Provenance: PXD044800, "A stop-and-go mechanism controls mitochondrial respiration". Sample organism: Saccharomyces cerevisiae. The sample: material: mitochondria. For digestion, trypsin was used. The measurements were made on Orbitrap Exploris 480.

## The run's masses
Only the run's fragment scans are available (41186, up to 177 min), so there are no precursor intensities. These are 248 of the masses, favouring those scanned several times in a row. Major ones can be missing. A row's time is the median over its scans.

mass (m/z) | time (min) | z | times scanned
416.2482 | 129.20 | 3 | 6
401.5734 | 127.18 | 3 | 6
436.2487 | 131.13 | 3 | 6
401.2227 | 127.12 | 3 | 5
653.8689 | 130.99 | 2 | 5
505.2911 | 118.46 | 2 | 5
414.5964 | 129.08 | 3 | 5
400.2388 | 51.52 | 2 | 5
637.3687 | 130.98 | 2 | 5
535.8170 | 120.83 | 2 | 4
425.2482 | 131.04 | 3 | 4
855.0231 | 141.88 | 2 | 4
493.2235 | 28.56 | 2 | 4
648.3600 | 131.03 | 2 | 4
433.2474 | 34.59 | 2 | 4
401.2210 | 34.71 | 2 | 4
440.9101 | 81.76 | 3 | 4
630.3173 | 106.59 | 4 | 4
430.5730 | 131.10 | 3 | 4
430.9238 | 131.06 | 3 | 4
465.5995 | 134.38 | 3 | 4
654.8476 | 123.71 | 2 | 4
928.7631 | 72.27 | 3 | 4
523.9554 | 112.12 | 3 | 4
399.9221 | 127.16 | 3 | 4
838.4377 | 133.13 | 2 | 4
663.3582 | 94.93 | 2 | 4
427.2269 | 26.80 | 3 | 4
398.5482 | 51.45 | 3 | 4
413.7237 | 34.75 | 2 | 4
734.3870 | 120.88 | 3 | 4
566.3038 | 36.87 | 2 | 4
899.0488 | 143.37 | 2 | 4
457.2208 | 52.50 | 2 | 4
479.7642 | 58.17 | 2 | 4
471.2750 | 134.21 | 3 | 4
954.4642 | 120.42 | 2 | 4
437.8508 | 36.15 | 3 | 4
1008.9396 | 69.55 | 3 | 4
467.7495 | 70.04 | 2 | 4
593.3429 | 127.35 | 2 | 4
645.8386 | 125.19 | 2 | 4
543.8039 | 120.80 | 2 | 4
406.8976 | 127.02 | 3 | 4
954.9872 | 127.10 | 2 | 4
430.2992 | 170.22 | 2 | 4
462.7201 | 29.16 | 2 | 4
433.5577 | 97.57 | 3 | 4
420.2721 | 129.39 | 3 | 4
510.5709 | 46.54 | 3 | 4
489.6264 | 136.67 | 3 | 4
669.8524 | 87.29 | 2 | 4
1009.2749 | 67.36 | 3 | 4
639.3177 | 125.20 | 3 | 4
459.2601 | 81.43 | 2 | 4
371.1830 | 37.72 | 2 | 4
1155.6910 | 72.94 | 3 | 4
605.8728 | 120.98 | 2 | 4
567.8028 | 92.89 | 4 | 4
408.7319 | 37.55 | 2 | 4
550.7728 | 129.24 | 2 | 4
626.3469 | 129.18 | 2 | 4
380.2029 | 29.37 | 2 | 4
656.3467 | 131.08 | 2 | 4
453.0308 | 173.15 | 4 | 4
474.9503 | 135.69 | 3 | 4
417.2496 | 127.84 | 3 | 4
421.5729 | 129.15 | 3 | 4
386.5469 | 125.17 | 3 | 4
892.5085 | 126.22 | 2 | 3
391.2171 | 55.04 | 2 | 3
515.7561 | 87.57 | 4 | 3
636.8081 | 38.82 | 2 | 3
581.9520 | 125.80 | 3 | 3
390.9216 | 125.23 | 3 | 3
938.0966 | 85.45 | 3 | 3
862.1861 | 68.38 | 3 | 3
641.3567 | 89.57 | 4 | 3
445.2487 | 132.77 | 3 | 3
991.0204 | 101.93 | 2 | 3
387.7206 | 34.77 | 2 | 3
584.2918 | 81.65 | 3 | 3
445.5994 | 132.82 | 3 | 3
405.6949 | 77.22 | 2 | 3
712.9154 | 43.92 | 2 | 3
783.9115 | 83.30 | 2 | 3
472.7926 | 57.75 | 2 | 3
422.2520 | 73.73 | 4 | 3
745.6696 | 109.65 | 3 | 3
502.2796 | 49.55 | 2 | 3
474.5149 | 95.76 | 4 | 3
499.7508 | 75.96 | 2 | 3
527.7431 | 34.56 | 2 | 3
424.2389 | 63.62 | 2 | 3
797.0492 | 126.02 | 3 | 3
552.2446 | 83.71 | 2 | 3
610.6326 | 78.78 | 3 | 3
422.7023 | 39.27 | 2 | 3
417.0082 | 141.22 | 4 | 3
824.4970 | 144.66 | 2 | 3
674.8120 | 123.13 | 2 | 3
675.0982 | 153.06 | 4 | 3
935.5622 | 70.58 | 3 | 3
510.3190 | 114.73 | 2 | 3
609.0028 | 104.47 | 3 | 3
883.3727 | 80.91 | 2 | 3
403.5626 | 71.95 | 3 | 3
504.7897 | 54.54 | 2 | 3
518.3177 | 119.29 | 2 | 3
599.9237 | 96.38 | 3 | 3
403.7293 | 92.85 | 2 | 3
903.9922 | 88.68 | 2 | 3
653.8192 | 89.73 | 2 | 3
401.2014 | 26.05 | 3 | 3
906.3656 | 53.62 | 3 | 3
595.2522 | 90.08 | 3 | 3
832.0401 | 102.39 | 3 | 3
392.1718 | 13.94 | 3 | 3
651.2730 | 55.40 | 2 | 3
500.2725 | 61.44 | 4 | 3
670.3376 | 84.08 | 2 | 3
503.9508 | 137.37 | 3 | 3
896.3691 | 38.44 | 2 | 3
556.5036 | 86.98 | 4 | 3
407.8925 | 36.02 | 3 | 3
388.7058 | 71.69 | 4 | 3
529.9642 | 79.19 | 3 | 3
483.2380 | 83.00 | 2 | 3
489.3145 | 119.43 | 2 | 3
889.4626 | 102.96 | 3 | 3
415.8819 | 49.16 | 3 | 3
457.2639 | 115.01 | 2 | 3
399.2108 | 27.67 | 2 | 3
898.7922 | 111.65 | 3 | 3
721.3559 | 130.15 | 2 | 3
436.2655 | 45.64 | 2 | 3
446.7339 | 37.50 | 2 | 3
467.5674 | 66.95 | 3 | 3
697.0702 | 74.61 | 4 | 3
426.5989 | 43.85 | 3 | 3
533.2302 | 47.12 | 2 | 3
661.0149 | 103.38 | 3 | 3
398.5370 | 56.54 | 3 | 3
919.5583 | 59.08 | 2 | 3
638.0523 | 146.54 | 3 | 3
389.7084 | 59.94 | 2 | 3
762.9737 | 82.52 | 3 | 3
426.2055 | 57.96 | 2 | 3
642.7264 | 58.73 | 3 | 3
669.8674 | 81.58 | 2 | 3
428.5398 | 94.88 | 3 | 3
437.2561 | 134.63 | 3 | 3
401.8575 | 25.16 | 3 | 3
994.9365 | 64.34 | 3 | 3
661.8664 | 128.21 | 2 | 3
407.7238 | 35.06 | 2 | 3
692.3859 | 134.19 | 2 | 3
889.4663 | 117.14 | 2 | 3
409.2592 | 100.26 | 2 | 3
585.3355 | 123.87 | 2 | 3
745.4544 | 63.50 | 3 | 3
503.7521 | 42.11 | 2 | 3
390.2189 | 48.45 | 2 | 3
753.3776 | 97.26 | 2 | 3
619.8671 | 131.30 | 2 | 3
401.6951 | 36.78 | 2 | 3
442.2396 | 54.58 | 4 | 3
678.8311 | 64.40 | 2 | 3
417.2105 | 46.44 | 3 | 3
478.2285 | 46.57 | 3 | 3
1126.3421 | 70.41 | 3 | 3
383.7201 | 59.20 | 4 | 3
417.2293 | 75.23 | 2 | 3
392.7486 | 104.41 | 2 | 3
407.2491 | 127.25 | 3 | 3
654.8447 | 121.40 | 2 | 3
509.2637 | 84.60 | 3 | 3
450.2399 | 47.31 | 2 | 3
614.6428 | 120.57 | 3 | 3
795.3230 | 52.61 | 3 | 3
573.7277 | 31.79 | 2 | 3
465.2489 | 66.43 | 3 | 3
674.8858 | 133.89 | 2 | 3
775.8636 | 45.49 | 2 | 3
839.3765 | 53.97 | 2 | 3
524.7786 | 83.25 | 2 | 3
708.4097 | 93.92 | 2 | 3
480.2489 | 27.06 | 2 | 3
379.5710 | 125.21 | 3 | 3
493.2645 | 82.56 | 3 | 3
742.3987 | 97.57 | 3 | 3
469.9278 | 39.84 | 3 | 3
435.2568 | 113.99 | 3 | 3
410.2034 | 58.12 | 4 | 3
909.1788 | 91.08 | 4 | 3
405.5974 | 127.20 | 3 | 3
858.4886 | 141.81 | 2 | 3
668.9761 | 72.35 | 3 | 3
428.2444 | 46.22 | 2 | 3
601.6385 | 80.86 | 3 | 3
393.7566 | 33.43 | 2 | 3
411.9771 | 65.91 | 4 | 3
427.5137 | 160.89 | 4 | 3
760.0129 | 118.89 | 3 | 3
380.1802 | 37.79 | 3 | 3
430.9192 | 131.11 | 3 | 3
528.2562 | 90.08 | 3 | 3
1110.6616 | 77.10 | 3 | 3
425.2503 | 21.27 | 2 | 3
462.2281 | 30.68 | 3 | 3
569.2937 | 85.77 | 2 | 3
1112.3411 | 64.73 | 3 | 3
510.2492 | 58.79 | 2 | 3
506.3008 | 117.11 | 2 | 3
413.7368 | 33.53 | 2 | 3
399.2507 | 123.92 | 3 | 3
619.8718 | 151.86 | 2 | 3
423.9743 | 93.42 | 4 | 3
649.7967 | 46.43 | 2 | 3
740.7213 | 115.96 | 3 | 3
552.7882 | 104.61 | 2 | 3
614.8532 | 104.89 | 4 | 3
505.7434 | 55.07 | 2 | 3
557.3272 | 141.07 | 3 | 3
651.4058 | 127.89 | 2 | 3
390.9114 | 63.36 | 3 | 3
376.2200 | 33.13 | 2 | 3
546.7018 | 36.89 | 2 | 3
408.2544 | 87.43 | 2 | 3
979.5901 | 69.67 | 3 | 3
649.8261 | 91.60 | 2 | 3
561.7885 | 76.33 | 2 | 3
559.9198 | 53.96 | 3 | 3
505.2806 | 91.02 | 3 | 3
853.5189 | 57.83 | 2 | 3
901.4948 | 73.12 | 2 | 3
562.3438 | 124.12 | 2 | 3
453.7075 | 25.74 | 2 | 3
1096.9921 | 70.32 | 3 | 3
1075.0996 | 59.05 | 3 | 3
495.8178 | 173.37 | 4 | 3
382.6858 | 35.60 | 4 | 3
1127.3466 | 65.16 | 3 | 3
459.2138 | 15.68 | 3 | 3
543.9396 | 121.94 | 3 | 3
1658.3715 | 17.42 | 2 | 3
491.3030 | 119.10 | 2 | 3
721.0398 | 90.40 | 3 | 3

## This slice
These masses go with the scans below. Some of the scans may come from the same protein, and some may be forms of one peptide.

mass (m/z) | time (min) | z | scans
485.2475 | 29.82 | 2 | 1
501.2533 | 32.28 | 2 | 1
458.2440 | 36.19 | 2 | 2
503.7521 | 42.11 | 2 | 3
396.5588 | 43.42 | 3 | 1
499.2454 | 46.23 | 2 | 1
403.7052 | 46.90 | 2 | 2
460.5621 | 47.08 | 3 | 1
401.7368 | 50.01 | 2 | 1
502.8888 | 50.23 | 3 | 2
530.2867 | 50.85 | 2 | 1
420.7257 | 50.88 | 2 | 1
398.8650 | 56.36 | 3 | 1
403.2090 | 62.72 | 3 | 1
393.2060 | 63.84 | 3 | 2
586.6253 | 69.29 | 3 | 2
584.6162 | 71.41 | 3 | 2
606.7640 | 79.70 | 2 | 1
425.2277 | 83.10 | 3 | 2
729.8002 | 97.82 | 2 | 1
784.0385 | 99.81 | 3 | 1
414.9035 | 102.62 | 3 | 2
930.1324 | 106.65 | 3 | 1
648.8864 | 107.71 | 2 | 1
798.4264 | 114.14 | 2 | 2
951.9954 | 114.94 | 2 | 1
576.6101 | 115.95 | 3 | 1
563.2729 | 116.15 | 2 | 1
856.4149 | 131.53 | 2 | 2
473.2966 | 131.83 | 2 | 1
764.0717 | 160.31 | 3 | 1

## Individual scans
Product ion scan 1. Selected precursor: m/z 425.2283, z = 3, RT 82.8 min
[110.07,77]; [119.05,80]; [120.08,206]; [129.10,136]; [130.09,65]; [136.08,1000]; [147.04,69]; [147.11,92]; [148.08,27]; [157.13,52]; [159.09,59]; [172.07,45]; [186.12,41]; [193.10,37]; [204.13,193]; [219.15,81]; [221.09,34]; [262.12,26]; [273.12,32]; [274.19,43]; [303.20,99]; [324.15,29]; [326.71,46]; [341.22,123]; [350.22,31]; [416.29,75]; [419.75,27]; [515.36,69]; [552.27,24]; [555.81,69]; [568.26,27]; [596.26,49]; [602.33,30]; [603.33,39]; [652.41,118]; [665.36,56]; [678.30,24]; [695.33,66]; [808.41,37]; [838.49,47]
Explained peaks: 147.11 y1, 204.13 y2, 303.20 y3, 416.29 y4, 515.36 y5, 652.41 y6, 326.71 y6²⁺, 838.49 y7, 419.75 y7²⁺, 555.81 y10²⁺, 221.09 b2, 129.10 y1-H2O, 130.09 y1-NH3, 186.12 y2-H2O, 193.10 a2, 172.07 internal GN, 273.12 internal GNT, 324.15 internal WH, 350.22 internal HVI, 110.07 H immonium, 136.08 Y immonium, 159.09 W immonium
Proposed sequence: YGNTWHVIVGK
Probability correct: 99%
From: Dynein light chain 1, cytoplasmic (DYN2, Q02647)

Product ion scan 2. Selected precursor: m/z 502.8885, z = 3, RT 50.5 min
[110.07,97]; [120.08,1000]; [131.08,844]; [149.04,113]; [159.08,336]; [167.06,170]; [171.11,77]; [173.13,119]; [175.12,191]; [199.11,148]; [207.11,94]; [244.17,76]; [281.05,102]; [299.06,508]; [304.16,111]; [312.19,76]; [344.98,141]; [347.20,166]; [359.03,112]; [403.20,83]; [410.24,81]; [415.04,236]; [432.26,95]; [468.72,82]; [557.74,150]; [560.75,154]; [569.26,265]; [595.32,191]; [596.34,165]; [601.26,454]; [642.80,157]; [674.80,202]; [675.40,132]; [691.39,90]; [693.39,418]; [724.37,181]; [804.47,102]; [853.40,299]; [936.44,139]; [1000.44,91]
Explained peaks: 175.12 y1, 304.16 y2, 432.26 y3, 595.32 y4, 724.37 y5, 853.40 y6, 1000.44 y7, 557.74 y8²⁺, 601.26 y9²⁺, 674.80 y10²⁺, 159.08 b2, 936.44 y7-CH4SO, 569.26 y9-CH4SO²⁺, 642.80 y10-CH4SO²⁺, 131.08 a2, 120.08 F immonium
Proposed sequence: SAFSNM[Oxidation]EEYKER
Probability correct: 99%
From: Aspartate--tRNA ligase, mitochondrial (MSD1, P15179)

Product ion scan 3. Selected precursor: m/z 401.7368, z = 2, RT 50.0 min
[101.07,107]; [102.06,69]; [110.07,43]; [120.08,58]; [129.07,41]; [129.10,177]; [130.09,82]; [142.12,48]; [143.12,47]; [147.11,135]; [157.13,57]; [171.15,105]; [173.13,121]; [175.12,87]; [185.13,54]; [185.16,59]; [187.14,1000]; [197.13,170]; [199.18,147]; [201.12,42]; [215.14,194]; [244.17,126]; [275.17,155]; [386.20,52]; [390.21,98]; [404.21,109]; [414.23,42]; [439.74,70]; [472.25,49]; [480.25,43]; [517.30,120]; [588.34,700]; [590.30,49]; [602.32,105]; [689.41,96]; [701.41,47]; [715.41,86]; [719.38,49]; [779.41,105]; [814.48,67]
Explained peaks: 147.11 y1, 275.17 y3, 404.21 y4, 517.30 y5, 588.34 y6, 701.41 y7, 215.14 b2, 129.10 y1-H2O, 130.09 y1-NH3, 201.12 y2-NH3, 386.20 y4-H2O, 197.13 b2-H2O, 187.14 a2, 101.07 internal GA-CO, 129.07 internal GA, 157.13 internal IA-CO, 185.13 internal IA, 102.06 E immonium
Proposed sequence: TIALEGAK
Probability correct: 99%
From: Peroxisomal hydratase-dehydrogenase-epimerase (FOX2, Q02207)

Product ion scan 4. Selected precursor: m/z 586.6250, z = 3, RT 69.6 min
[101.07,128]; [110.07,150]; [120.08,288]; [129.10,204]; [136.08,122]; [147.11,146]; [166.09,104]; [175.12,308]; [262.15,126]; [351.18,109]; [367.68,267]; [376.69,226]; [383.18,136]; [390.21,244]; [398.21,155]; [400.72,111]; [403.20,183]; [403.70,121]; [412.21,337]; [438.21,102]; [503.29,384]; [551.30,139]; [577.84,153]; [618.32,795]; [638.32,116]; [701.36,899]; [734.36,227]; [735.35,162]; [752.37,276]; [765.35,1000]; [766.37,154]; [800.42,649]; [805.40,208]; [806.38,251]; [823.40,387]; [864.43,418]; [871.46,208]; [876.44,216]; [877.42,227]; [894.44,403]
Explained peaks: 175.12 y1, 262.15 y2, 390.21 y3, 503.29 y4, 618.32 y5, 765.35 y6, 383.18 y6²⁺, 864.43 y7, 438.21 b4, 551.30 b5, 638.32 b6, 752.37 b7, 376.69 b7²⁺, 823.40 b8, 412.21 b8²⁺, 894.44 b9, 701.36 y6-CH4SO, 351.18 y6-CH4SO²⁺, 800.42 y7-CH4SO, 871.46 y8-CH4SO, 734.36 b7-H2O, 735.35 b7-NH3, 367.68 b7-H2O²⁺, 805.40 b8-H2O, 806.38 b8-NH3, 403.20 b8-H2O²⁺, 403.70 b8-NH3²⁺, 876.44 b9-H2O, 877.42 b9-NH3, 101.07 a1, 110.07 H immonium
Proposed sequence: QTHALSNAAVM[Oxidation]DLQSR
Probability correct: 99%
From: Cytochrome c oxidase subunit 5A, mitochondrial (COX5A, P00424)

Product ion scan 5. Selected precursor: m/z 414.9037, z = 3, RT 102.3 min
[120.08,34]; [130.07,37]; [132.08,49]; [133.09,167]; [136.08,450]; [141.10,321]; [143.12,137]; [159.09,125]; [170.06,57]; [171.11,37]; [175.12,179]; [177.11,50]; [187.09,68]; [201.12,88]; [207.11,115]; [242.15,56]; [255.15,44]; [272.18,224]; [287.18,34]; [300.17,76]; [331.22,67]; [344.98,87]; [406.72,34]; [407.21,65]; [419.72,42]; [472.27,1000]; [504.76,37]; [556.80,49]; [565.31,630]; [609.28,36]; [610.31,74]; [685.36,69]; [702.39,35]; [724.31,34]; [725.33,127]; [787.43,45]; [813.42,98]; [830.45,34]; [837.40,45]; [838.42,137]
Explained peaks: 175.12 y1, 331.22 y2, 287.18 y4²⁺, 702.39 y5, 830.45 y6, 472.27 y7²⁺, 565.31 y8²⁺, 300.17 b2, 685.36 y5-NH3, 813.42 y6-NH3, 406.72 y6-H2O²⁺, 407.21 y6-NH3²⁺, 556.80 y8-NH3²⁺, 272.18 a2, 242.15 internal IQ, 159.09 W immonium
Proposed sequence: LWIQELERR
Probability correct: 99%
From: Respiratory supercomplex factor 1, mitochondrial (RCF1, Q03713)

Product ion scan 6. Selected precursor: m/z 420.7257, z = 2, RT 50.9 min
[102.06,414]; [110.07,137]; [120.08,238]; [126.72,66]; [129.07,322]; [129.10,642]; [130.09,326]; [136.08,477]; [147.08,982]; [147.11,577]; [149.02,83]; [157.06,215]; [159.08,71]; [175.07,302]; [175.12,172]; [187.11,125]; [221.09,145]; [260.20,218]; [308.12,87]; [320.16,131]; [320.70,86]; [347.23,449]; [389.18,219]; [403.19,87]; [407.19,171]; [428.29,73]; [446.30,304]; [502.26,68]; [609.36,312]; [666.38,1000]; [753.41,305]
Explained peaks: 147.11 y1, 260.20 y2, 347.23 y3, 446.30 y4, 609.36 y5, 666.38 y6, 753.41 y7, 175.07 b2, 129.10 y1-H2O, 130.09 y1-NH3, 428.29 y4-H2O, 157.06 b2-H2O, 147.08 a2, 187.11 internal VS, 221.09 internal GY, 308.12 internal SGY, 320.16 internal GYV, 407.19 internal SGYV, 136.08 Y immonium
Proposed sequence: SSGYVSIK
Probability correct: 99%
From: Peroxisomal hydratase-dehydrogenase-epimerase (FOX2, Q02207)

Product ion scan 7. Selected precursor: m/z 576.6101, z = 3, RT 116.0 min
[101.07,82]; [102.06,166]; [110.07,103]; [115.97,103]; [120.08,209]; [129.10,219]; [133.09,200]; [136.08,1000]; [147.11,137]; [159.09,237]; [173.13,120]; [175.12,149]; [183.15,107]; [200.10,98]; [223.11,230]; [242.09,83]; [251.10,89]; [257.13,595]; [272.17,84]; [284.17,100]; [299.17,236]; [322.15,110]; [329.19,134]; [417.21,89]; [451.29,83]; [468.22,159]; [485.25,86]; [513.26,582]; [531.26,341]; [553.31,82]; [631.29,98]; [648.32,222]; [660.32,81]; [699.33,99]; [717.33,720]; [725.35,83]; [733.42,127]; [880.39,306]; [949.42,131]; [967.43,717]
Explained peaks: 175.12 y1, 272.17 y2, 329.19 y3, 531.26 y4, 660.32 y5, 717.33 y6, 880.39 y7, 967.43 y8, 200.10 b2, 299.17 b3, 485.25 b4, 648.32 b5, 513.26 y4-H2O, 699.33 y6-H2O, 949.42 y8-H2O, 468.22 b4-NH3, 631.29 b5-NH3, 101.07 a1, 223.11 internal SY-CO, 251.10 internal SY, 102.06 E immonium, 136.08 Y immonium, 159.09 W immonium
Proposed sequence: QAVWYISYGEW[Oxidation]GPR
Probability correct: 90%
From: Cytochrome c oxidase subunit 5A, mitochondrial (COX5A, P00424)

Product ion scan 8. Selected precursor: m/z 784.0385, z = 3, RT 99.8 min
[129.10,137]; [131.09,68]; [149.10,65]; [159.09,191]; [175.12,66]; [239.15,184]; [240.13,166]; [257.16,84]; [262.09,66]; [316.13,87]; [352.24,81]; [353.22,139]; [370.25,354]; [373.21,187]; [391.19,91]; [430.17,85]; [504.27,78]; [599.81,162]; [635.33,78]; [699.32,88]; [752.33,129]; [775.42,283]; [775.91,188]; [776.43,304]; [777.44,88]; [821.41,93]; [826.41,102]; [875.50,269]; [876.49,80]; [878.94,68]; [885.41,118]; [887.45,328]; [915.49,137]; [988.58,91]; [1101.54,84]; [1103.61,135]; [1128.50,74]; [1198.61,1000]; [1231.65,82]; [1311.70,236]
Explained peaks: 175.12 y1, 391.19 y3, 504.27 y4, 776.43 y6, 875.50 y7, 988.58 y8, 1103.61 y9, 1231.65 y10, 887.45 y15²⁺, 316.13 b2, 430.17 b3, 878.94 y15-NH3²⁺, 159.09 W immonium
Proposed sequence: WENM[Oxidation]PSTEQQDIVSK[Carbamidomethyl]LSER
Probability correct: 75%
From: Cytochrome c oxidase subunit 5A, mitochondrial (COX5A, P00424), if the peptide is right

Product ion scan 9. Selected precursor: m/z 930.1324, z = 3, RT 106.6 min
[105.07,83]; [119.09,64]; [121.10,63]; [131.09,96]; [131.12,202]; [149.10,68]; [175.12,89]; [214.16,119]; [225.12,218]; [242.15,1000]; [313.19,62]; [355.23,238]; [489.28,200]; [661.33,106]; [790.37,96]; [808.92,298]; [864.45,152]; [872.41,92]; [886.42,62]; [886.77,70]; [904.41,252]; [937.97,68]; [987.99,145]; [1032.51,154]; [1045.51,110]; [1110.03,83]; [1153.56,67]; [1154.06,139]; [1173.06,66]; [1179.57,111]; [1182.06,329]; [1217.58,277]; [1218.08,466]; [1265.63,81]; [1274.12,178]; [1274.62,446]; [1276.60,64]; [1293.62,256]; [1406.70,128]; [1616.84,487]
Explained peaks: 175.12 y1, 489.28 y4, 661.33 y6, 790.37 y7, 904.41 y8, 1032.51 y9, 1179.57 y10, 1293.62 y11, 1406.70 y12, 1616.84 y14, 808.92 y14²⁺, 987.99 y17²⁺, 1045.51 y18²⁺, 1110.03 y19²⁺, 1153.56 y20²⁺, 1182.06 y21²⁺, 1217.58 y22²⁺, 1274.12 y23²⁺, 242.15 b2, 355.23 b3, 1276.60 y11-NH3, 864.45 y15-NH3²⁺, 1173.06 y21-H2O²⁺, 225.12 b2-NH3, 214.16 a2, 313.19 internal QLA, 1154.06 y20²⁺+i, 1218.08 y22²⁺+i, 1274.62 y23²⁺+i
Proposed sequence: IQLAGSEDTEQPLLNFKNEGDQSVR
Probability correct: 99%
From: Phosphatidylserine decarboxylase proenzyme 1, mitochondrial (PSD1, P39006)

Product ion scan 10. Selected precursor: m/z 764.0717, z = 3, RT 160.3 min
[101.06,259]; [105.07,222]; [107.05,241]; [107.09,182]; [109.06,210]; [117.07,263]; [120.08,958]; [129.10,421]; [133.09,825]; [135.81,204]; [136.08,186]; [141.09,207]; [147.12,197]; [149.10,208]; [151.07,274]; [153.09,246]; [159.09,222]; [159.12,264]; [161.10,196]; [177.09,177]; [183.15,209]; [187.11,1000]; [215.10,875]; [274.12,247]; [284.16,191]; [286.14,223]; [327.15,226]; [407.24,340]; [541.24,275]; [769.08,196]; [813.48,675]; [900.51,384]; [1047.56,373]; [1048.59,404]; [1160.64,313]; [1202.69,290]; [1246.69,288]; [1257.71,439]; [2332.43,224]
Explained peaks: 147.12 y1, 813.48 y7, 407.24 y7²⁺, 900.51 y8, 1047.56 y9, 1160.64 y10, 1257.71 y11, 215.10 b2, 286.14 b3, 129.10 y1-H2O, 541.24 b5-H2O, 187.11 a2, 274.12 internal SW, 284.16 internal SPV, 120.08 F immonium, 159.09 W immonium
Proposed sequence: DVASWIVDFPLFSPVIIEDK
Probability correct: 90%
From: Aspartate--tRNA ligase, mitochondrial (MSD1, P15179)

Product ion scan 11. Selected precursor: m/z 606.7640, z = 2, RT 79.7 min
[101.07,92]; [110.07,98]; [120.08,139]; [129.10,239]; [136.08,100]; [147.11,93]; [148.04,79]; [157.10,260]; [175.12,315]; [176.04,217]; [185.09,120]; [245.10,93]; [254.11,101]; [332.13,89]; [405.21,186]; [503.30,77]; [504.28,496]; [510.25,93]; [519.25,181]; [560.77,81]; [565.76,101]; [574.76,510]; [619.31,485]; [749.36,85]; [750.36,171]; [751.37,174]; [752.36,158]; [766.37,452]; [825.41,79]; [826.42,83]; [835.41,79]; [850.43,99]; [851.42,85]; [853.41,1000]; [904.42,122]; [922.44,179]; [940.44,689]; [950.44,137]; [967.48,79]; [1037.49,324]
Explained peaks: 175.12 y1, 405.21 y3, 504.28 y4, 619.31 y5, 766.37 y6, 853.41 y7, 940.44 y8, 1037.49 y9, 519.25 y9²⁺, 176.04 b1, 510.25 y9-H2O²⁺, 148.04 a1, 245.10 a2, 332.13 a3, 574.76 precursor-CH4SO²⁺, 157.10 internal PS-CO, 185.09 internal PS, 120.08 F immonium
Proposed sequence: [Formyl]-M[Oxidation]PSSFDVTER
Probability correct: 90%
From: Respiratory supercomplex factor 1, mitochondrial (RCF1, Q03713)

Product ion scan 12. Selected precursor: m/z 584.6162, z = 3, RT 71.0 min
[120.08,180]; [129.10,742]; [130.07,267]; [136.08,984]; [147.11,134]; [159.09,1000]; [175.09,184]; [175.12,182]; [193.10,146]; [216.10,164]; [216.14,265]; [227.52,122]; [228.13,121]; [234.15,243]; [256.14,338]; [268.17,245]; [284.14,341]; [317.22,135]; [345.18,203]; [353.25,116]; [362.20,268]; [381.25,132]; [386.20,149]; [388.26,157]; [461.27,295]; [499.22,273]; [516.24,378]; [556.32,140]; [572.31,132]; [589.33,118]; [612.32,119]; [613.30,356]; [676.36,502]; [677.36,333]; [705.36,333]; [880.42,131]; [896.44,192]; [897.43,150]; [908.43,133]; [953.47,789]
Explained peaks: 147.11 y1, 234.15 y2, 362.20 y3, 461.27 y4, 589.33 y5, 676.36 y6, 896.44 y8, 953.47 y9, 216.14 b2, 516.24 b5, 613.30 b6, 129.10 y1-H2O, 345.18 y3-NH3, 572.31 y5-NH3, 499.22 b5-NH3, 216.10 internal SQ, 228.13 internal QV, 256.14 internal PW-CO, 284.14 internal PW, 136.08 Y immonium, 159.09 W immonium
Proposed sequence: SKN[Deamidated]ANPWGGYSQVQSK
Probability correct: 60%
Alternatives: SKNAN[Deamidated]PWGGYSQVQSK - 35%
From: Cytochrome c oxidase subunit 5A, mitochondrial (COX5A, P00424) (or a close relative)

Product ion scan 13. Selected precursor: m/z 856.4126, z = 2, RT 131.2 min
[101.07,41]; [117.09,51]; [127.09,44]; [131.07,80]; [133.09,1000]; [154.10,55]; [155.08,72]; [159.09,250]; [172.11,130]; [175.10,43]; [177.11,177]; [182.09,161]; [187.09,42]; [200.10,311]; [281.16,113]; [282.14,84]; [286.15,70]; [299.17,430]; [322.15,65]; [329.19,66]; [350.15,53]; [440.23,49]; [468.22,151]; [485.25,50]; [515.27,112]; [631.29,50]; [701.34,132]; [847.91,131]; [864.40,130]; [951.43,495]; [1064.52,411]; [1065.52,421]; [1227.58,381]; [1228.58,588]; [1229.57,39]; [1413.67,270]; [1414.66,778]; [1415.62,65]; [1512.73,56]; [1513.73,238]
Compared with scan 7, the neutral mass is about 16.00 Da lighter. Shared peaks include scan 7's b2, b3, b4 and y3. Shifted by that mass: that scan's y4 to 515.27, y6 to 701.34, y7 to 864.40, y8 to 951.43.
Explained peaks: 329.19 y3, 515.27 y4, 701.34 y6, 864.40 y7, 951.43 y8, 1064.52 y9, 1227.58 y10, 1413.67 y11, 1512.73 y12, 200.10 b2, 299.17 b3, 485.25 b4, 182.09 b2-H2O, 281.16 b3-H2O, 282.14 b3-NH3, 468.22 b4-NH3, 631.29 b5-NH3, 101.07 a1, 172.11 a2, 127.09 internal GP-CO, 155.08 internal GP, 286.15 internal VW, 322.15 internal WY-CO, 350.15 internal WY, 159.09 W immonium, 1065.52 y9+i
Proposed sequence: QAVWYISYGEWGPR
Probability correct: 99%
From: Cytochrome c oxidase subunit 5A, mitochondrial (COX5A, P00424)

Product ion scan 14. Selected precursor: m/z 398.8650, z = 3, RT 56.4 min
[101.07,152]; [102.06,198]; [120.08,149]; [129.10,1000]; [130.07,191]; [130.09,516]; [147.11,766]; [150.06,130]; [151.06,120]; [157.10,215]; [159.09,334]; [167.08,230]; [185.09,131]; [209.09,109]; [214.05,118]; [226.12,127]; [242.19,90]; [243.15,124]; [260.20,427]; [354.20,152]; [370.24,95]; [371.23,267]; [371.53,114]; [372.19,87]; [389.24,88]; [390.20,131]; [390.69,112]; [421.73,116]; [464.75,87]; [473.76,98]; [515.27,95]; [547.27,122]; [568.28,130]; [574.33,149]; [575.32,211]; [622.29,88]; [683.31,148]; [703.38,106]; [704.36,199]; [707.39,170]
Explained peaks: 147.11 y1, 260.20 y2, 389.24 y3, 575.32 y4, 704.36 y5, 473.76 y7²⁺, 547.27 y8²⁺, 129.10 y1-H2O, 130.09 y1-NH3, 242.19 y2-H2O, 371.23 y3-H2O, 464.75 y7-H2O²⁺, 515.27 y8-CH4SO²⁺, 185.09 b2-CH4SO, 372.19 internal NKE, 102.06 E immonium, 159.09 W immonium
Proposed sequence: TM[Oxidation]NKEWQ[Deamidated]LK
Probability correct: 70%
Alternatives: TM[Oxidation]N[Deamidated]KEWQLK - 25%
From: Cytochrome c oxidase subunit 5A, mitochondrial (COX5A, P00424)

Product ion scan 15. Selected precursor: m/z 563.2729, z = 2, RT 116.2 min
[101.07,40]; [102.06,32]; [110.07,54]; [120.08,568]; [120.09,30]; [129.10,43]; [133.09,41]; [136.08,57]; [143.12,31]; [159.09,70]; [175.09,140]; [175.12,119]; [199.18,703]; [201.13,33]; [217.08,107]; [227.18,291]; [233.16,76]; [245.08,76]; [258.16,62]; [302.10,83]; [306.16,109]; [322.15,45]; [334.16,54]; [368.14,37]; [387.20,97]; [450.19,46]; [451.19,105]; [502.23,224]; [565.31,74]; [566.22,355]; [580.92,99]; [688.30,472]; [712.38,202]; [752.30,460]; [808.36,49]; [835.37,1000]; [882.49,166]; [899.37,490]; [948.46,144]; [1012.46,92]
Explained peaks: 175.12 y1, 322.15 y2, 451.19 y3, 566.22 y4, 752.30 y5, 899.37 y6, 450.19 y6²⁺, 1012.46 y7, 227.18 b2, 258.16 y2-CH4SO, 387.20 y3-CH4SO, 502.23 y4-CH4SO, 688.30 y5-CH4SO, 368.14 y5-NH3²⁺, 835.37 y6-CH4SO, 948.46 y7-CH4SO, 199.18 a2, 306.16 internal FW-CO, 334.16 internal FW, 102.06 E immonium, 120.08 F immonium, 159.09 W immonium
Proposed sequence: LLFWDEM[Oxidation]R
Probability correct: 99%
From: MIOREX complex component 7 (MRX7, P53869)
Likely interfering peptide: DEGLFNLYR/2 at m/z 563.78, with 245.08 b2, 302.10 b3, 565.31 y4, 712.38 y5, 882.49 y7

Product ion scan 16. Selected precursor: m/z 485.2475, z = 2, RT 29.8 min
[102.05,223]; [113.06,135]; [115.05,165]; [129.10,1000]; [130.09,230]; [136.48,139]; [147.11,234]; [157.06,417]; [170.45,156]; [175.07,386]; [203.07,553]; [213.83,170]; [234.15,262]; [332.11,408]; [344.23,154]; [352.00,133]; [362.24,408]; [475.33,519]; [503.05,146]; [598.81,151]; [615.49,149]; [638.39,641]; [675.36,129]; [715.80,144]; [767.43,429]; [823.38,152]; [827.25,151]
Explained peaks: 147.11 y1, 234.15 y2, 362.24 y3, 475.33 y4, 638.39 y5, 767.43 y6, 203.07 b2, 332.11 b3, 823.38 b7, 129.10 y1-H2O, 130.09 y1-NH3, 344.23 y3-H2O, 175.07 a2, 102.05 E immonium
Proposed sequence: SDEYLKSK
Probability correct: 99%
From: Cytochrome c oxidase subunit 5A, mitochondrial (COX5A, P00424) (or a close relative)

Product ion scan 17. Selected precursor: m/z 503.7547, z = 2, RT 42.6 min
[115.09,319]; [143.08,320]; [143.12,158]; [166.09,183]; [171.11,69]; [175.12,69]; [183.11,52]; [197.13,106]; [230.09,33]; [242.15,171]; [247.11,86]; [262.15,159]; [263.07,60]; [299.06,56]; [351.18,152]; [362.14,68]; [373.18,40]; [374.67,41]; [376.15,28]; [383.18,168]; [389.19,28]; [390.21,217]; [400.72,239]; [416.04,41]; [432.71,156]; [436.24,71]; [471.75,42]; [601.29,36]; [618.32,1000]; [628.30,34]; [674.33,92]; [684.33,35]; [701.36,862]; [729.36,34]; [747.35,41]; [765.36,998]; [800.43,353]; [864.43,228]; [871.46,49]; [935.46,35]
Compared with scan 4, the neutral mass is about 751.36 Da lighter. Shared peaks include that scan's y1, y2, y3, y5, y6, y6²⁺ and y7. Moved by the same mass: that scan's b9 to 143.08 (b2 here).
Explained peaks: 175.12 y1, 262.15 y2, 390.21 y3, 618.32 y5, 765.36 y6, 383.18 y6²⁺, 864.43 y7, 432.71 y7²⁺, 935.46 y8, 143.08 b2, 242.15 b3, 389.19 b4, 373.18 y3-NH3, 601.29 y5-NH3, 701.36 y6-CH4SO, 747.35 y6-H2O, 351.18 y6-CH4SO²⁺, 374.67 y6-NH3²⁺, 800.43 y7-CH4SO, 400.72 y7-CH4SO²⁺, 871.46 y8-CH4SO, 115.09 a2, 471.75 precursor-CH4SO²⁺, 143.12 internal AV-CO, 171.11 internal AV, 247.11 internal VM[Oxidation], 263.07 internal M[Oxidation]D, 362.14 internal VM[Oxidation]D, 376.15 internal M[Oxidation]DL
Proposed sequence: AAVM[Oxidation]DLQSR
Probability correct: 99%
From: Cytochrome c oxidase subunit 5A, mitochondrial (COX5A, P00424)

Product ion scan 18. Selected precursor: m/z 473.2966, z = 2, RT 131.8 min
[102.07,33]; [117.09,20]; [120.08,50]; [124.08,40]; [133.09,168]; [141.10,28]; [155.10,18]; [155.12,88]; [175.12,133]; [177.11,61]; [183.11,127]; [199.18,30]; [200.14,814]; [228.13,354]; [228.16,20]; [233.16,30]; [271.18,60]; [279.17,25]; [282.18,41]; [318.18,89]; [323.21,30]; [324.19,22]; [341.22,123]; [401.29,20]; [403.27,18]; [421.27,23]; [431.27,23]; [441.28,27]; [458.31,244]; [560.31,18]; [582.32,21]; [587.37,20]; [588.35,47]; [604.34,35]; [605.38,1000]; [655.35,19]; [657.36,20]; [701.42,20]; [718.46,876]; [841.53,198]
Explained peaks: 175.12 y1, 401.29 y3, 458.31 y4, 605.38 y5, 718.46 y6, 228.13 b2, 341.22 b3, 271.18 y2-NH3, 441.28 y4-NH3, 588.35 y5-NH3, 323.21 b3-H2O, 324.19 b3-NH3, 200.14 a2, 318.18 internal IFG, 431.27 internal LIFG, 120.08 F immonium
Proposed sequence: NLIFGLLR
Probability correct: 99%
From: Aspartate--tRNA ligase, mitochondrial (MSD1, P15179)

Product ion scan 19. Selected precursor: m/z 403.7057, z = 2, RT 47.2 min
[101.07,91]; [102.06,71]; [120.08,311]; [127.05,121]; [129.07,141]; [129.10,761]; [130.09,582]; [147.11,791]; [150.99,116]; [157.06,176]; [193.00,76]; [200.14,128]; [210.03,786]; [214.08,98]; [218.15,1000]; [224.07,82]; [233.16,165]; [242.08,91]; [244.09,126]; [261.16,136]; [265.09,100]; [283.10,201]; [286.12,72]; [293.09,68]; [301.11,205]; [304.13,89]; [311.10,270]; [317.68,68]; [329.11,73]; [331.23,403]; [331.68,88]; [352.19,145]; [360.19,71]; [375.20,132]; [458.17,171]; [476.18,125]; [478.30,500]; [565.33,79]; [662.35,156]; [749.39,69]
Explained peaks: 147.11 y1, 218.15 y2, 331.23 y3, 478.30 y4, 565.33 y5, 317.68 y6²⁺, 375.20 y7²⁺, 242.08 b3, 329.11 b4, 476.18 b5, 129.10 y1-H2O, 130.09 y1-NH3, 200.14 y2-H2O, 224.07 b3-H2O, 311.10 b4-H2O, 458.17 b5-H2O, 214.08 a3, 301.11 a4, 129.07 internal S[Dehydrated]S-CO, 157.06 internal S[Dehydrated]S, 233.16 internal FI-CO, 261.16 internal FI, 286.12 internal S[Dehydrated]SF-H2O, 304.13 internal S[Dehydrated]SF, 120.08 F immonium
Proposed sequence: GDS[Dehydrated]SFIAK
Probability correct: 45%
Alternatives: GD[Dehydrated]SSFIAK - 45%
From: Cytochrome c oxidase subunit 5A, mitochondrial (COX5A, P00424)

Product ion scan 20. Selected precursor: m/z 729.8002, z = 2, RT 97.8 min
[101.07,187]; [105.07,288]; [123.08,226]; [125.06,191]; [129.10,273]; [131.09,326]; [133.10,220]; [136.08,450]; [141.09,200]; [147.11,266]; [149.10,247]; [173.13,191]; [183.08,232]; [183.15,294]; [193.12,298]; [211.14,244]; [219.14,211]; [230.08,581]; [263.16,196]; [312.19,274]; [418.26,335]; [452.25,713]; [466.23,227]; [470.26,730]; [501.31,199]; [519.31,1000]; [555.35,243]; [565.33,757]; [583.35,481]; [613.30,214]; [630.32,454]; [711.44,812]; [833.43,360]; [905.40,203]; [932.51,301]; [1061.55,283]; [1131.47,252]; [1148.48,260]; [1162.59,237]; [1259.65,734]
Explained peaks: 147.11 y1, 466.23 y4, 613.30 y5, 905.40 y7, 1148.48 y9, 129.10 y1-H2O, 1131.47 y9-NH3, 101.07 Q immonium, 136.08 Y immonium
Proposed sequence: YM[Oxidation]QDYEFFGDK
Probability correct: 90%
From: Small ribosomal subunit protein uS15m (MRPS28, P21771)

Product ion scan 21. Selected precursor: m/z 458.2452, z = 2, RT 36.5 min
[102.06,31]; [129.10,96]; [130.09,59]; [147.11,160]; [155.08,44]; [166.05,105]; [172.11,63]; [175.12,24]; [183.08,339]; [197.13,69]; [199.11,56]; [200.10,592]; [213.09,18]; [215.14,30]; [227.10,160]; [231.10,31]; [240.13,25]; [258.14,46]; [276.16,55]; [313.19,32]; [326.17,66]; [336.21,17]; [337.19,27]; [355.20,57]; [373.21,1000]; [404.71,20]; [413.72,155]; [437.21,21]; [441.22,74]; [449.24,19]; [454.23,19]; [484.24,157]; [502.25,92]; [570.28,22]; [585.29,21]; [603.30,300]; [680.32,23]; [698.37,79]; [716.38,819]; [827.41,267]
Explained peaks: 147.11 y1, 276.16 y2, 373.21 y3, 502.25 y4, 603.30 y5, 716.38 y6, 200.10 b2, 313.19 b3, 129.10 y1-H2O, 130.09 y1-NH3, 258.14 y2-H2O, 355.20 y3-H2O, 484.24 y4-H2O, 585.29 y5-H2O, 698.37 y6-H2O, 827.41 y7-NH3, 413.72 y7-H2O²⁺, 183.08 b2-NH3, 172.11 a2, 449.24 precursor-H2O²⁺, 197.13 internal LT-H2O, 199.11 internal EP-CO, 213.09 internal TE-H2O, 215.14 internal LT, 227.10 internal EP, 231.10 internal TE, 102.06 E immonium
Proposed sequence: AQLTEPEK
Probability correct: 90%
From: Cytochrome c oxidase subunit 5A, mitochondrial (COX5A, P00424)

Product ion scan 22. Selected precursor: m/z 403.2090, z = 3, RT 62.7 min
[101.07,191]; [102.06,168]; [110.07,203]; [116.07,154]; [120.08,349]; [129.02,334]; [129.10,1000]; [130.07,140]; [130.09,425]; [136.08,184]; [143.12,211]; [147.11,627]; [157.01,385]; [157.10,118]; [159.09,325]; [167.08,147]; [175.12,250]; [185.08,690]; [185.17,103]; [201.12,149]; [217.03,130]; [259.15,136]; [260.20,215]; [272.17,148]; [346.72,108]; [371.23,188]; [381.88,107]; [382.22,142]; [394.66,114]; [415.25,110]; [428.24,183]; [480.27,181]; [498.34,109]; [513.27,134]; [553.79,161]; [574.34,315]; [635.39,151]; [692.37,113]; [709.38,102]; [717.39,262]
Explained peaks: 147.11 y1, 260.20 y2, 574.34 y4, 717.39 y5, 480.27 y7²⁺, 553.79 y8²⁺, 129.10 y1-H2O, 130.09 y1-NH3, 371.23 y3-NH3, 381.88 precursor-CH4SO³⁺, 101.07 Q immonium, 159.09 W immonium, 382.22 precursor-CH4SO³⁺+i
Proposed sequence: TM[Oxidation]NKE[Methyl]WQLK
Probability correct: 90%
From: Cytochrome c oxidase subunit 5A, mitochondrial (COX5A, P00424)

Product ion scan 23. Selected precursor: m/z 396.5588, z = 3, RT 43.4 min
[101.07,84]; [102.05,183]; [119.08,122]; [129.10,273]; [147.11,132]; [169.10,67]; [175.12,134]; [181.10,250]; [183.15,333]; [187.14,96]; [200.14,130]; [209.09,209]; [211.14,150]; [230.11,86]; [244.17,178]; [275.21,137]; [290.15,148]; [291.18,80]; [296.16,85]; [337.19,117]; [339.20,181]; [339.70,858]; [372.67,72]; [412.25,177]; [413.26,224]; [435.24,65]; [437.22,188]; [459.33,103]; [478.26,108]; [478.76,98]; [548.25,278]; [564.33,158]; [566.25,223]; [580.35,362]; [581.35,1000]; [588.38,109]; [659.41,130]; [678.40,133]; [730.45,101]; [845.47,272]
Explained peaks: 147.11 y1, 275.21 y2, 459.33 y4, 588.38 y5, 659.41 y6, 730.45 y7, 845.47 y8, 129.10 y1-H2O, 478.26 y9-H2O²⁺, 478.76 y9-NH3²⁺, 187.14 a2, 101.07 Q immonium, 102.05 E immonium
Proposed sequence: ITQDAAEAIKK
Probability correct: 99%
From: Isocitrate dehydrogenase [NADP], mitochondrial (IDP1, P21954)

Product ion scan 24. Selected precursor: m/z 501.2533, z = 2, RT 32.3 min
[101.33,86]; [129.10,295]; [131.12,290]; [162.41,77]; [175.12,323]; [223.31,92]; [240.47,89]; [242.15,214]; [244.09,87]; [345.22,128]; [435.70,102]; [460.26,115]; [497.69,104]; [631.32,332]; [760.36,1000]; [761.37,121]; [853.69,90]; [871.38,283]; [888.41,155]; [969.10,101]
Explained peaks: 175.12 y1, 345.22 y3, 460.26 y4, 631.32 y6, 760.36 y7, 888.41 y8, 242.15 b2, 871.38 y8-NH3, 435.70 y8-H2O²⁺, 244.09 internal EN
Proposed sequence: LQENGDAVR
Probability correct: 99%
From: Proline dehydrogenase, mitochondrial (PUT1, P09368)

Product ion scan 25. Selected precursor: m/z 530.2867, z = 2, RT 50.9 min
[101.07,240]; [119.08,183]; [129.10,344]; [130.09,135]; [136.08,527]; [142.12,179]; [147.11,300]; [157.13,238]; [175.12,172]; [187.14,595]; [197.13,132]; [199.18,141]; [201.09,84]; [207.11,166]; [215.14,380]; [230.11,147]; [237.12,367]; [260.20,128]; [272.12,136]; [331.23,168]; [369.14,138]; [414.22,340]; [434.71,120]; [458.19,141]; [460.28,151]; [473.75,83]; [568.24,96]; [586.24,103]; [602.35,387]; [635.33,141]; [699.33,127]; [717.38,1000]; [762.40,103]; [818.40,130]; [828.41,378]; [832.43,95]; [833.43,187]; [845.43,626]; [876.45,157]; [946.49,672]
Relative to scan 23, the neutral mass is about 128.10 Da lighter. Recurring here: scan 23's y1. Moved by the same mass: scan 23's y4 to 331.23 (y3 here), y5 to 460.28 (y4 here), y7 to 602.35 (y6 here), y8 to 717.38 (y7 here).
Explained peaks: 147.11 y1, 260.20 y2, 331.23 y3, 460.28 y4, 602.35 y6, 717.38 y7, 845.43 y8, 946.49 y9, 473.75 y9²⁺, 215.14 b2, 129.10 y1-H2O, 130.09 y1-NH3, 828.41 y8-NH3, 414.22 y8-H2O²⁺, 197.13 b2-H2O, 187.14 a2, 201.09 internal AE, 230.11 internal TQ, 272.12 internal AAE, 101.07 Q immonium
Proposed sequence: ITQDAAEAIK
Probability correct: 99%
From: Isocitrate dehydrogenase [NADP], mitochondrial (IDP1, P21954)

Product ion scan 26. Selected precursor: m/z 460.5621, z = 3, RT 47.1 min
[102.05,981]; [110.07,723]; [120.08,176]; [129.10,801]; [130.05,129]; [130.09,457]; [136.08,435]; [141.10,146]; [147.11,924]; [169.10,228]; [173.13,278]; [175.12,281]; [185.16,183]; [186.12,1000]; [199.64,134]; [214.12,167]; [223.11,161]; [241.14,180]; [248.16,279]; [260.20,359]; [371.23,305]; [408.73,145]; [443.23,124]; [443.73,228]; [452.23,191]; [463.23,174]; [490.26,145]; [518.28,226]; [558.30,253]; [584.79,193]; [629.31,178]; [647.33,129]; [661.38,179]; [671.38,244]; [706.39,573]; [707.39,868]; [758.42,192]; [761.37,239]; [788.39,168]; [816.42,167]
Explained peaks: 147.11 y1, 260.20 y2, 518.28 y4, 647.33 y5, 761.37 y6, 490.26 b4, 129.10 y1-H2O, 130.09 y1-NH3, 371.23 y3-H2O, 629.31 y5-H2O, 102.05 E immonium
Proposed sequence: M[Oxidation]KTLENEEEIK
Probability correct: 99%
From: Respiratory supercomplex factor 1, mitochondrial (RCF1, Q03713)

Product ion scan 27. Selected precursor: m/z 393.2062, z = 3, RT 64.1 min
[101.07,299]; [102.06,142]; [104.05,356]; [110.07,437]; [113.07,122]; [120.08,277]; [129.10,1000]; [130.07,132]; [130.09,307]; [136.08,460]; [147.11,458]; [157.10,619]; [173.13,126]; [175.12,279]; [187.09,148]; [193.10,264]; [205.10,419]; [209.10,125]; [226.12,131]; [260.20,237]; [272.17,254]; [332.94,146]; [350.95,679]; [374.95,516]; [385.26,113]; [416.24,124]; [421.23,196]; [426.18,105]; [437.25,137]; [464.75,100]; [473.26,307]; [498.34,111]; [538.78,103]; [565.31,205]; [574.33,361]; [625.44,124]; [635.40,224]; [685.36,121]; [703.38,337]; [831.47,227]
Compared with scan 22, the neutral mass is about 30.01 Da lighter. Shared peaks include scan 22's y1, y2 and y4. Moved by the same mass, divided by the ion's charge: scan 22's y8²⁺ to 538.78.
Explained peaks: 147.11 y1, 260.20 y2, 574.33 y4, 703.38 y5, 831.47 y6, 416.24 y6²⁺, 473.26 y7²⁺, 538.78 y8²⁺, 129.10 y1-H2O, 130.09 y1-NH3, 685.36 y5-H2O, 464.75 y7-NH3²⁺, 205.10 a2, 101.07 Q immonium, 102.06 E immonium, 104.05 M immonium
Proposed sequence: TMNKEWQLK
Probability correct: 99%
From: Cytochrome c oxidase subunit 5A, mitochondrial (COX5A, P00424)

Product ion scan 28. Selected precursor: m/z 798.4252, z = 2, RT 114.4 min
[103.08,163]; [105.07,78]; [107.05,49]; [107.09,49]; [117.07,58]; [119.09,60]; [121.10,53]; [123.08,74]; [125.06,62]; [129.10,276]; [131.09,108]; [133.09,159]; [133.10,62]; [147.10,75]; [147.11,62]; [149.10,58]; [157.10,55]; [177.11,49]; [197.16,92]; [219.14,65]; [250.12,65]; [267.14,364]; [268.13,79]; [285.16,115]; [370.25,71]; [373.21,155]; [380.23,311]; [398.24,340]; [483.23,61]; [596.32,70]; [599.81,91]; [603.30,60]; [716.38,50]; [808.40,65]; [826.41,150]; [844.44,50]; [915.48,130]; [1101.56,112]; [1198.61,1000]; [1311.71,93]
Explained peaks: 147.11 y1, 373.21 y3, 603.30 y5, 716.38 y6, 844.44 y7, 915.48 y8, 1101.56 y9, 1198.61 y10, 599.81 y10²⁺, 1311.71 y11, 285.16 b2, 398.24 b3, 129.10 y1-H2O, 267.14 b2-H2O, 268.13 b2-NH3, 380.23 b3-H2O, 370.25 a3, 483.23 internal PWAQ, 596.32 internal PWAQL
Proposed sequence: [Formyl]-QKLPWAQLTEPEK
Probability correct: 45%
Alternatives: QK[Formyl]LPWAQLTEPEK - 45%
From: Cytochrome c oxidase subunit 5A, mitochondrial (COX5A, P00424)

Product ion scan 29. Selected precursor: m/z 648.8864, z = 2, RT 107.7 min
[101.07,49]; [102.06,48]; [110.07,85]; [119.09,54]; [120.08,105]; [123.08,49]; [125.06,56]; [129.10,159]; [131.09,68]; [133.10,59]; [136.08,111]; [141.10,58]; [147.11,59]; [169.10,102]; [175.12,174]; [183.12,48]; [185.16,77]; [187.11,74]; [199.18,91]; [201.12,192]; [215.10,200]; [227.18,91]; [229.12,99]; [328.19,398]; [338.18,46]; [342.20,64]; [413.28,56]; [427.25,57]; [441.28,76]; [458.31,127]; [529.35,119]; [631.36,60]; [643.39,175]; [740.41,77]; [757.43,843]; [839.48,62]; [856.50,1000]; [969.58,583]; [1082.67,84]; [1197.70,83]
Explained peaks: 175.12 y1, 458.31 y4, 529.35 y5, 643.39 y6, 757.43 y7, 856.50 y8, 969.58 y9, 1082.67 y10, 1197.70 y11, 215.10 b2, 328.19 b3, 441.28 b4, 740.41 y7-NH3, 839.48 y8-NH3, 187.11 a2, 413.28 a4, 199.18 internal IL-CO, 201.12 internal DI-CO, 227.18 internal IL, 229.12 internal DI
Proposed sequence: VDILVNNAGILR
Probability correct: 99%
From: Peroxisomal hydratase-dehydrogenase-epimerase (FOX2, Q02207)

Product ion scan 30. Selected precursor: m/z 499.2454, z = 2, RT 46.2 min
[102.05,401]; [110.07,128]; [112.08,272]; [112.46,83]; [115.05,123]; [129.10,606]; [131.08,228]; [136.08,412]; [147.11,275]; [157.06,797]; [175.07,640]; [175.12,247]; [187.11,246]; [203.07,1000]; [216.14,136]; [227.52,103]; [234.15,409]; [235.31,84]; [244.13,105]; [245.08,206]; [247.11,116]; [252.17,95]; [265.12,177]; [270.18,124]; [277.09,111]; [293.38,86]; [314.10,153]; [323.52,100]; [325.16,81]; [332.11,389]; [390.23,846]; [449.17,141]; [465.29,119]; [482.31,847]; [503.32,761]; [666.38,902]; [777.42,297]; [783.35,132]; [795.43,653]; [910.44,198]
Compared with scan 16, the neutral mass is about 28.00 Da heavier. Recurring here: that scan's b2, b3, y1 and y2. Moved by the same mass: that scan's y3 to 390.23, y4 to 503.32, y5 to 666.38, y6 to 795.43.
Explained peaks: 147.11 y1, 234.15 y2, 390.23 y3, 503.32 y4, 252.17 y4²⁺, 666.38 y5, 795.43 y6, 910.44 y7, 203.07 b2, 332.11 b3, 129.10 y1-H2O, 216.14 y2-H2O, 777.42 y6-H2O, 314.10 b3-H2O, 175.07 a2, 244.13 internal K[Formyl]S, 245.08 internal DE, 270.18 internal LK[Formyl], 102.05 E immonium, 136.08 Y immonium
Proposed sequence: SDEYLK[Formyl]SK
Probability correct: 90%
From: Cytochrome c oxidase subunit 5A, mitochondrial (COX5A, P00424) (or a close relative)

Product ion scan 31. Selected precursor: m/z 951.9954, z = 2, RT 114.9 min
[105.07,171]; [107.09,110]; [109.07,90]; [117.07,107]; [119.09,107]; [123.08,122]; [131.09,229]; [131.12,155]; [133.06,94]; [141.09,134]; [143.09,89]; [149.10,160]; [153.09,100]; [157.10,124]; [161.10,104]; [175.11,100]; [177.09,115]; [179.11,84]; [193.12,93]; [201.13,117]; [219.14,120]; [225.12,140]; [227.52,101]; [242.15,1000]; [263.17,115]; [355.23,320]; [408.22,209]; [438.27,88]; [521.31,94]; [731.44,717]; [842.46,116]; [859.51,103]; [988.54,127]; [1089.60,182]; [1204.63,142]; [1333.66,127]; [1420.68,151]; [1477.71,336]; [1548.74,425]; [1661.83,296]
Compared with scan 9, this peptide measures about 885.40 Da lighter. The peaks in common include scan 9's b2 and b3. Moved by the same mass: that scan's y11 to 408.22 (y3 here), y12 to 521.31 (y4 here), y14 to 731.44 (y6 here).
Explained peaks: 408.22 y3, 521.31 y4, 731.44 y6, 859.51 y7, 988.54 y8, 1089.60 y9, 1204.63 y10, 1333.66 y11, 1420.68 y12, 1477.71 y13, 1548.74 y14, 1661.83 y15, 242.15 b2, 355.23 b3, 842.46 y7-NH3, 225.12 b2-NH3, 438.27 internal PLLN
Proposed sequence: IQLAGSEDTEQPLLNFK
Probability correct: 99%
From: Phosphatidylserine decarboxylase proenzyme 1, mitochondrial (PSD1, P39006)

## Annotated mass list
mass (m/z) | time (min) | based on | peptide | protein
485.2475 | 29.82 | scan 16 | SDEYLKSK | COX5A (or a close relative)
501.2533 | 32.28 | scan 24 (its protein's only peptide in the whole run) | LQENGDAVR | PUT1 (rests on one peptide)
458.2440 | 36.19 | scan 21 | AQLTEPEK | COX5A
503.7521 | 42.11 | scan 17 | AAVM[Oxidation]DLQSR | COX5A
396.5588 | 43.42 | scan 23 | ITQDAAEAIKK | IDP1
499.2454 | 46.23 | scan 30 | SDEYLK[Formyl]SK | COX5A (or a close relative)
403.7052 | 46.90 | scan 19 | GDS[Dehydrated]SFIAK (site uncertain) | COX5A
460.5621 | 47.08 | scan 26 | M[Oxidation]KTLENEEEIK | RCF1
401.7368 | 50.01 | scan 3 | TIALEGAK | FOX2
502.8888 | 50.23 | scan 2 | SAFSNM[Oxidation]EEYKER | MSD1
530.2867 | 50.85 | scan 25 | ITQDAAEAIK | IDP1
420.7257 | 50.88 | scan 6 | SSGYVSIK | FOX2
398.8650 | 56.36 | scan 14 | TM[Oxidation]NKEWQ[Deamidated]LK (site uncertain) | COX5A
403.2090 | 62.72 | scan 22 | TM[Oxidation]NKE[Methyl]WQLK | COX5A
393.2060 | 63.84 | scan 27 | TMNKEWQLK | COX5A
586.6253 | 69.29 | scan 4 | QTHALSNAAVM[Oxidation]DLQSR | COX5A
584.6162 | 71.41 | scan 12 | SKN[Deamidated]ANPWGGYSQVQSK (site uncertain) | COX5A (or a close relative)
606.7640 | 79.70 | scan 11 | [Formyl]-M[Oxidation]PSSFDVTER | RCF1
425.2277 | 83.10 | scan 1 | YGNTWHVIVGK | DYN2
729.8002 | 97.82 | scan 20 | YM[Oxidation]QDYEFFGDK | MRPS28
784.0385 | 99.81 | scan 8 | WENM[Oxidation]PSTEQQDIVSK[Carbamidomethyl]LSER (uncertain) | COX5A, if the peptide is right
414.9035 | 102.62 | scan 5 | LWIQELERR | RCF1
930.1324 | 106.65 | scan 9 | IQLAGSEDTEQPLLNFKNEGDQSVR | PSD1
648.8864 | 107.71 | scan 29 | VDILVNNAGILR | FOX2
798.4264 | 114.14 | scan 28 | [Formyl]-QKLPWAQLTEPEK (site uncertain) | COX5A
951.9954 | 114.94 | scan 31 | IQLAGSEDTEQPLLNFK | PSD1
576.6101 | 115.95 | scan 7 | QAVWYISYGEW[Oxidation]GPR | COX5A
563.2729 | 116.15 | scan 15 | LLFWDEM[Oxidation]R | MRX7
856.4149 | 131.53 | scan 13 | QAVWYISYGEWGPR | COX5A
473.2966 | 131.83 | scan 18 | NLIFGLLR | MSD1
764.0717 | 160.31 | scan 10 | DVASWIVDFPLFSPVIIEDK | MSD1

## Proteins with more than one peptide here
- Scans 2, 10 and 18: 3 peptides of Aspartate--tRNA ligase, mitochondrial (MSD1, P15179). These scans cover residues 66-73, 369-380 and 479-498 of its 658 residues.
- Scans 3, 6 and 29: 3 peptides of Peroxisomal hydratase-dehydrogenase-epimerase (FOX2, Q02207). These scans cover residues 398-409, 482-489 and 564-571 of its 900 residues.
- Scans 4, 7, 12, 13, 14, 16, 17, 19, 21, 22, 27, 28 and 30: 9 peptides of Cytochrome c oxidase subunit 5A, mitochondrial (COX5A, P00424). These scans cover residues 22-37, 57-83, 90-97 and 123-153 of its 153 residues. 2 of the peptides could also come from a close relative. Scan 8 may belong here too.
- Scans 5, 11 and 26: 3 peptides of Respiratory supercomplex factor 1, mitochondrial (RCF1, Q03713). These scans cover residues 4-13, 109-117 and 133-143 of its 159 residues.
- Scans 9 and 31: 2 peptides of Phosphatidylserine decarboxylase proenzyme 1, mitochondrial (PSD1, P39006). These scans cover residues 273-297 of its 500 residues.
- Scans 23 and 25: 2 peptides of Isocitrate dehydrogenase [NADP], mitochondrial (IDP1, P21954). These scans cover residues 72-82 of its 428 residues.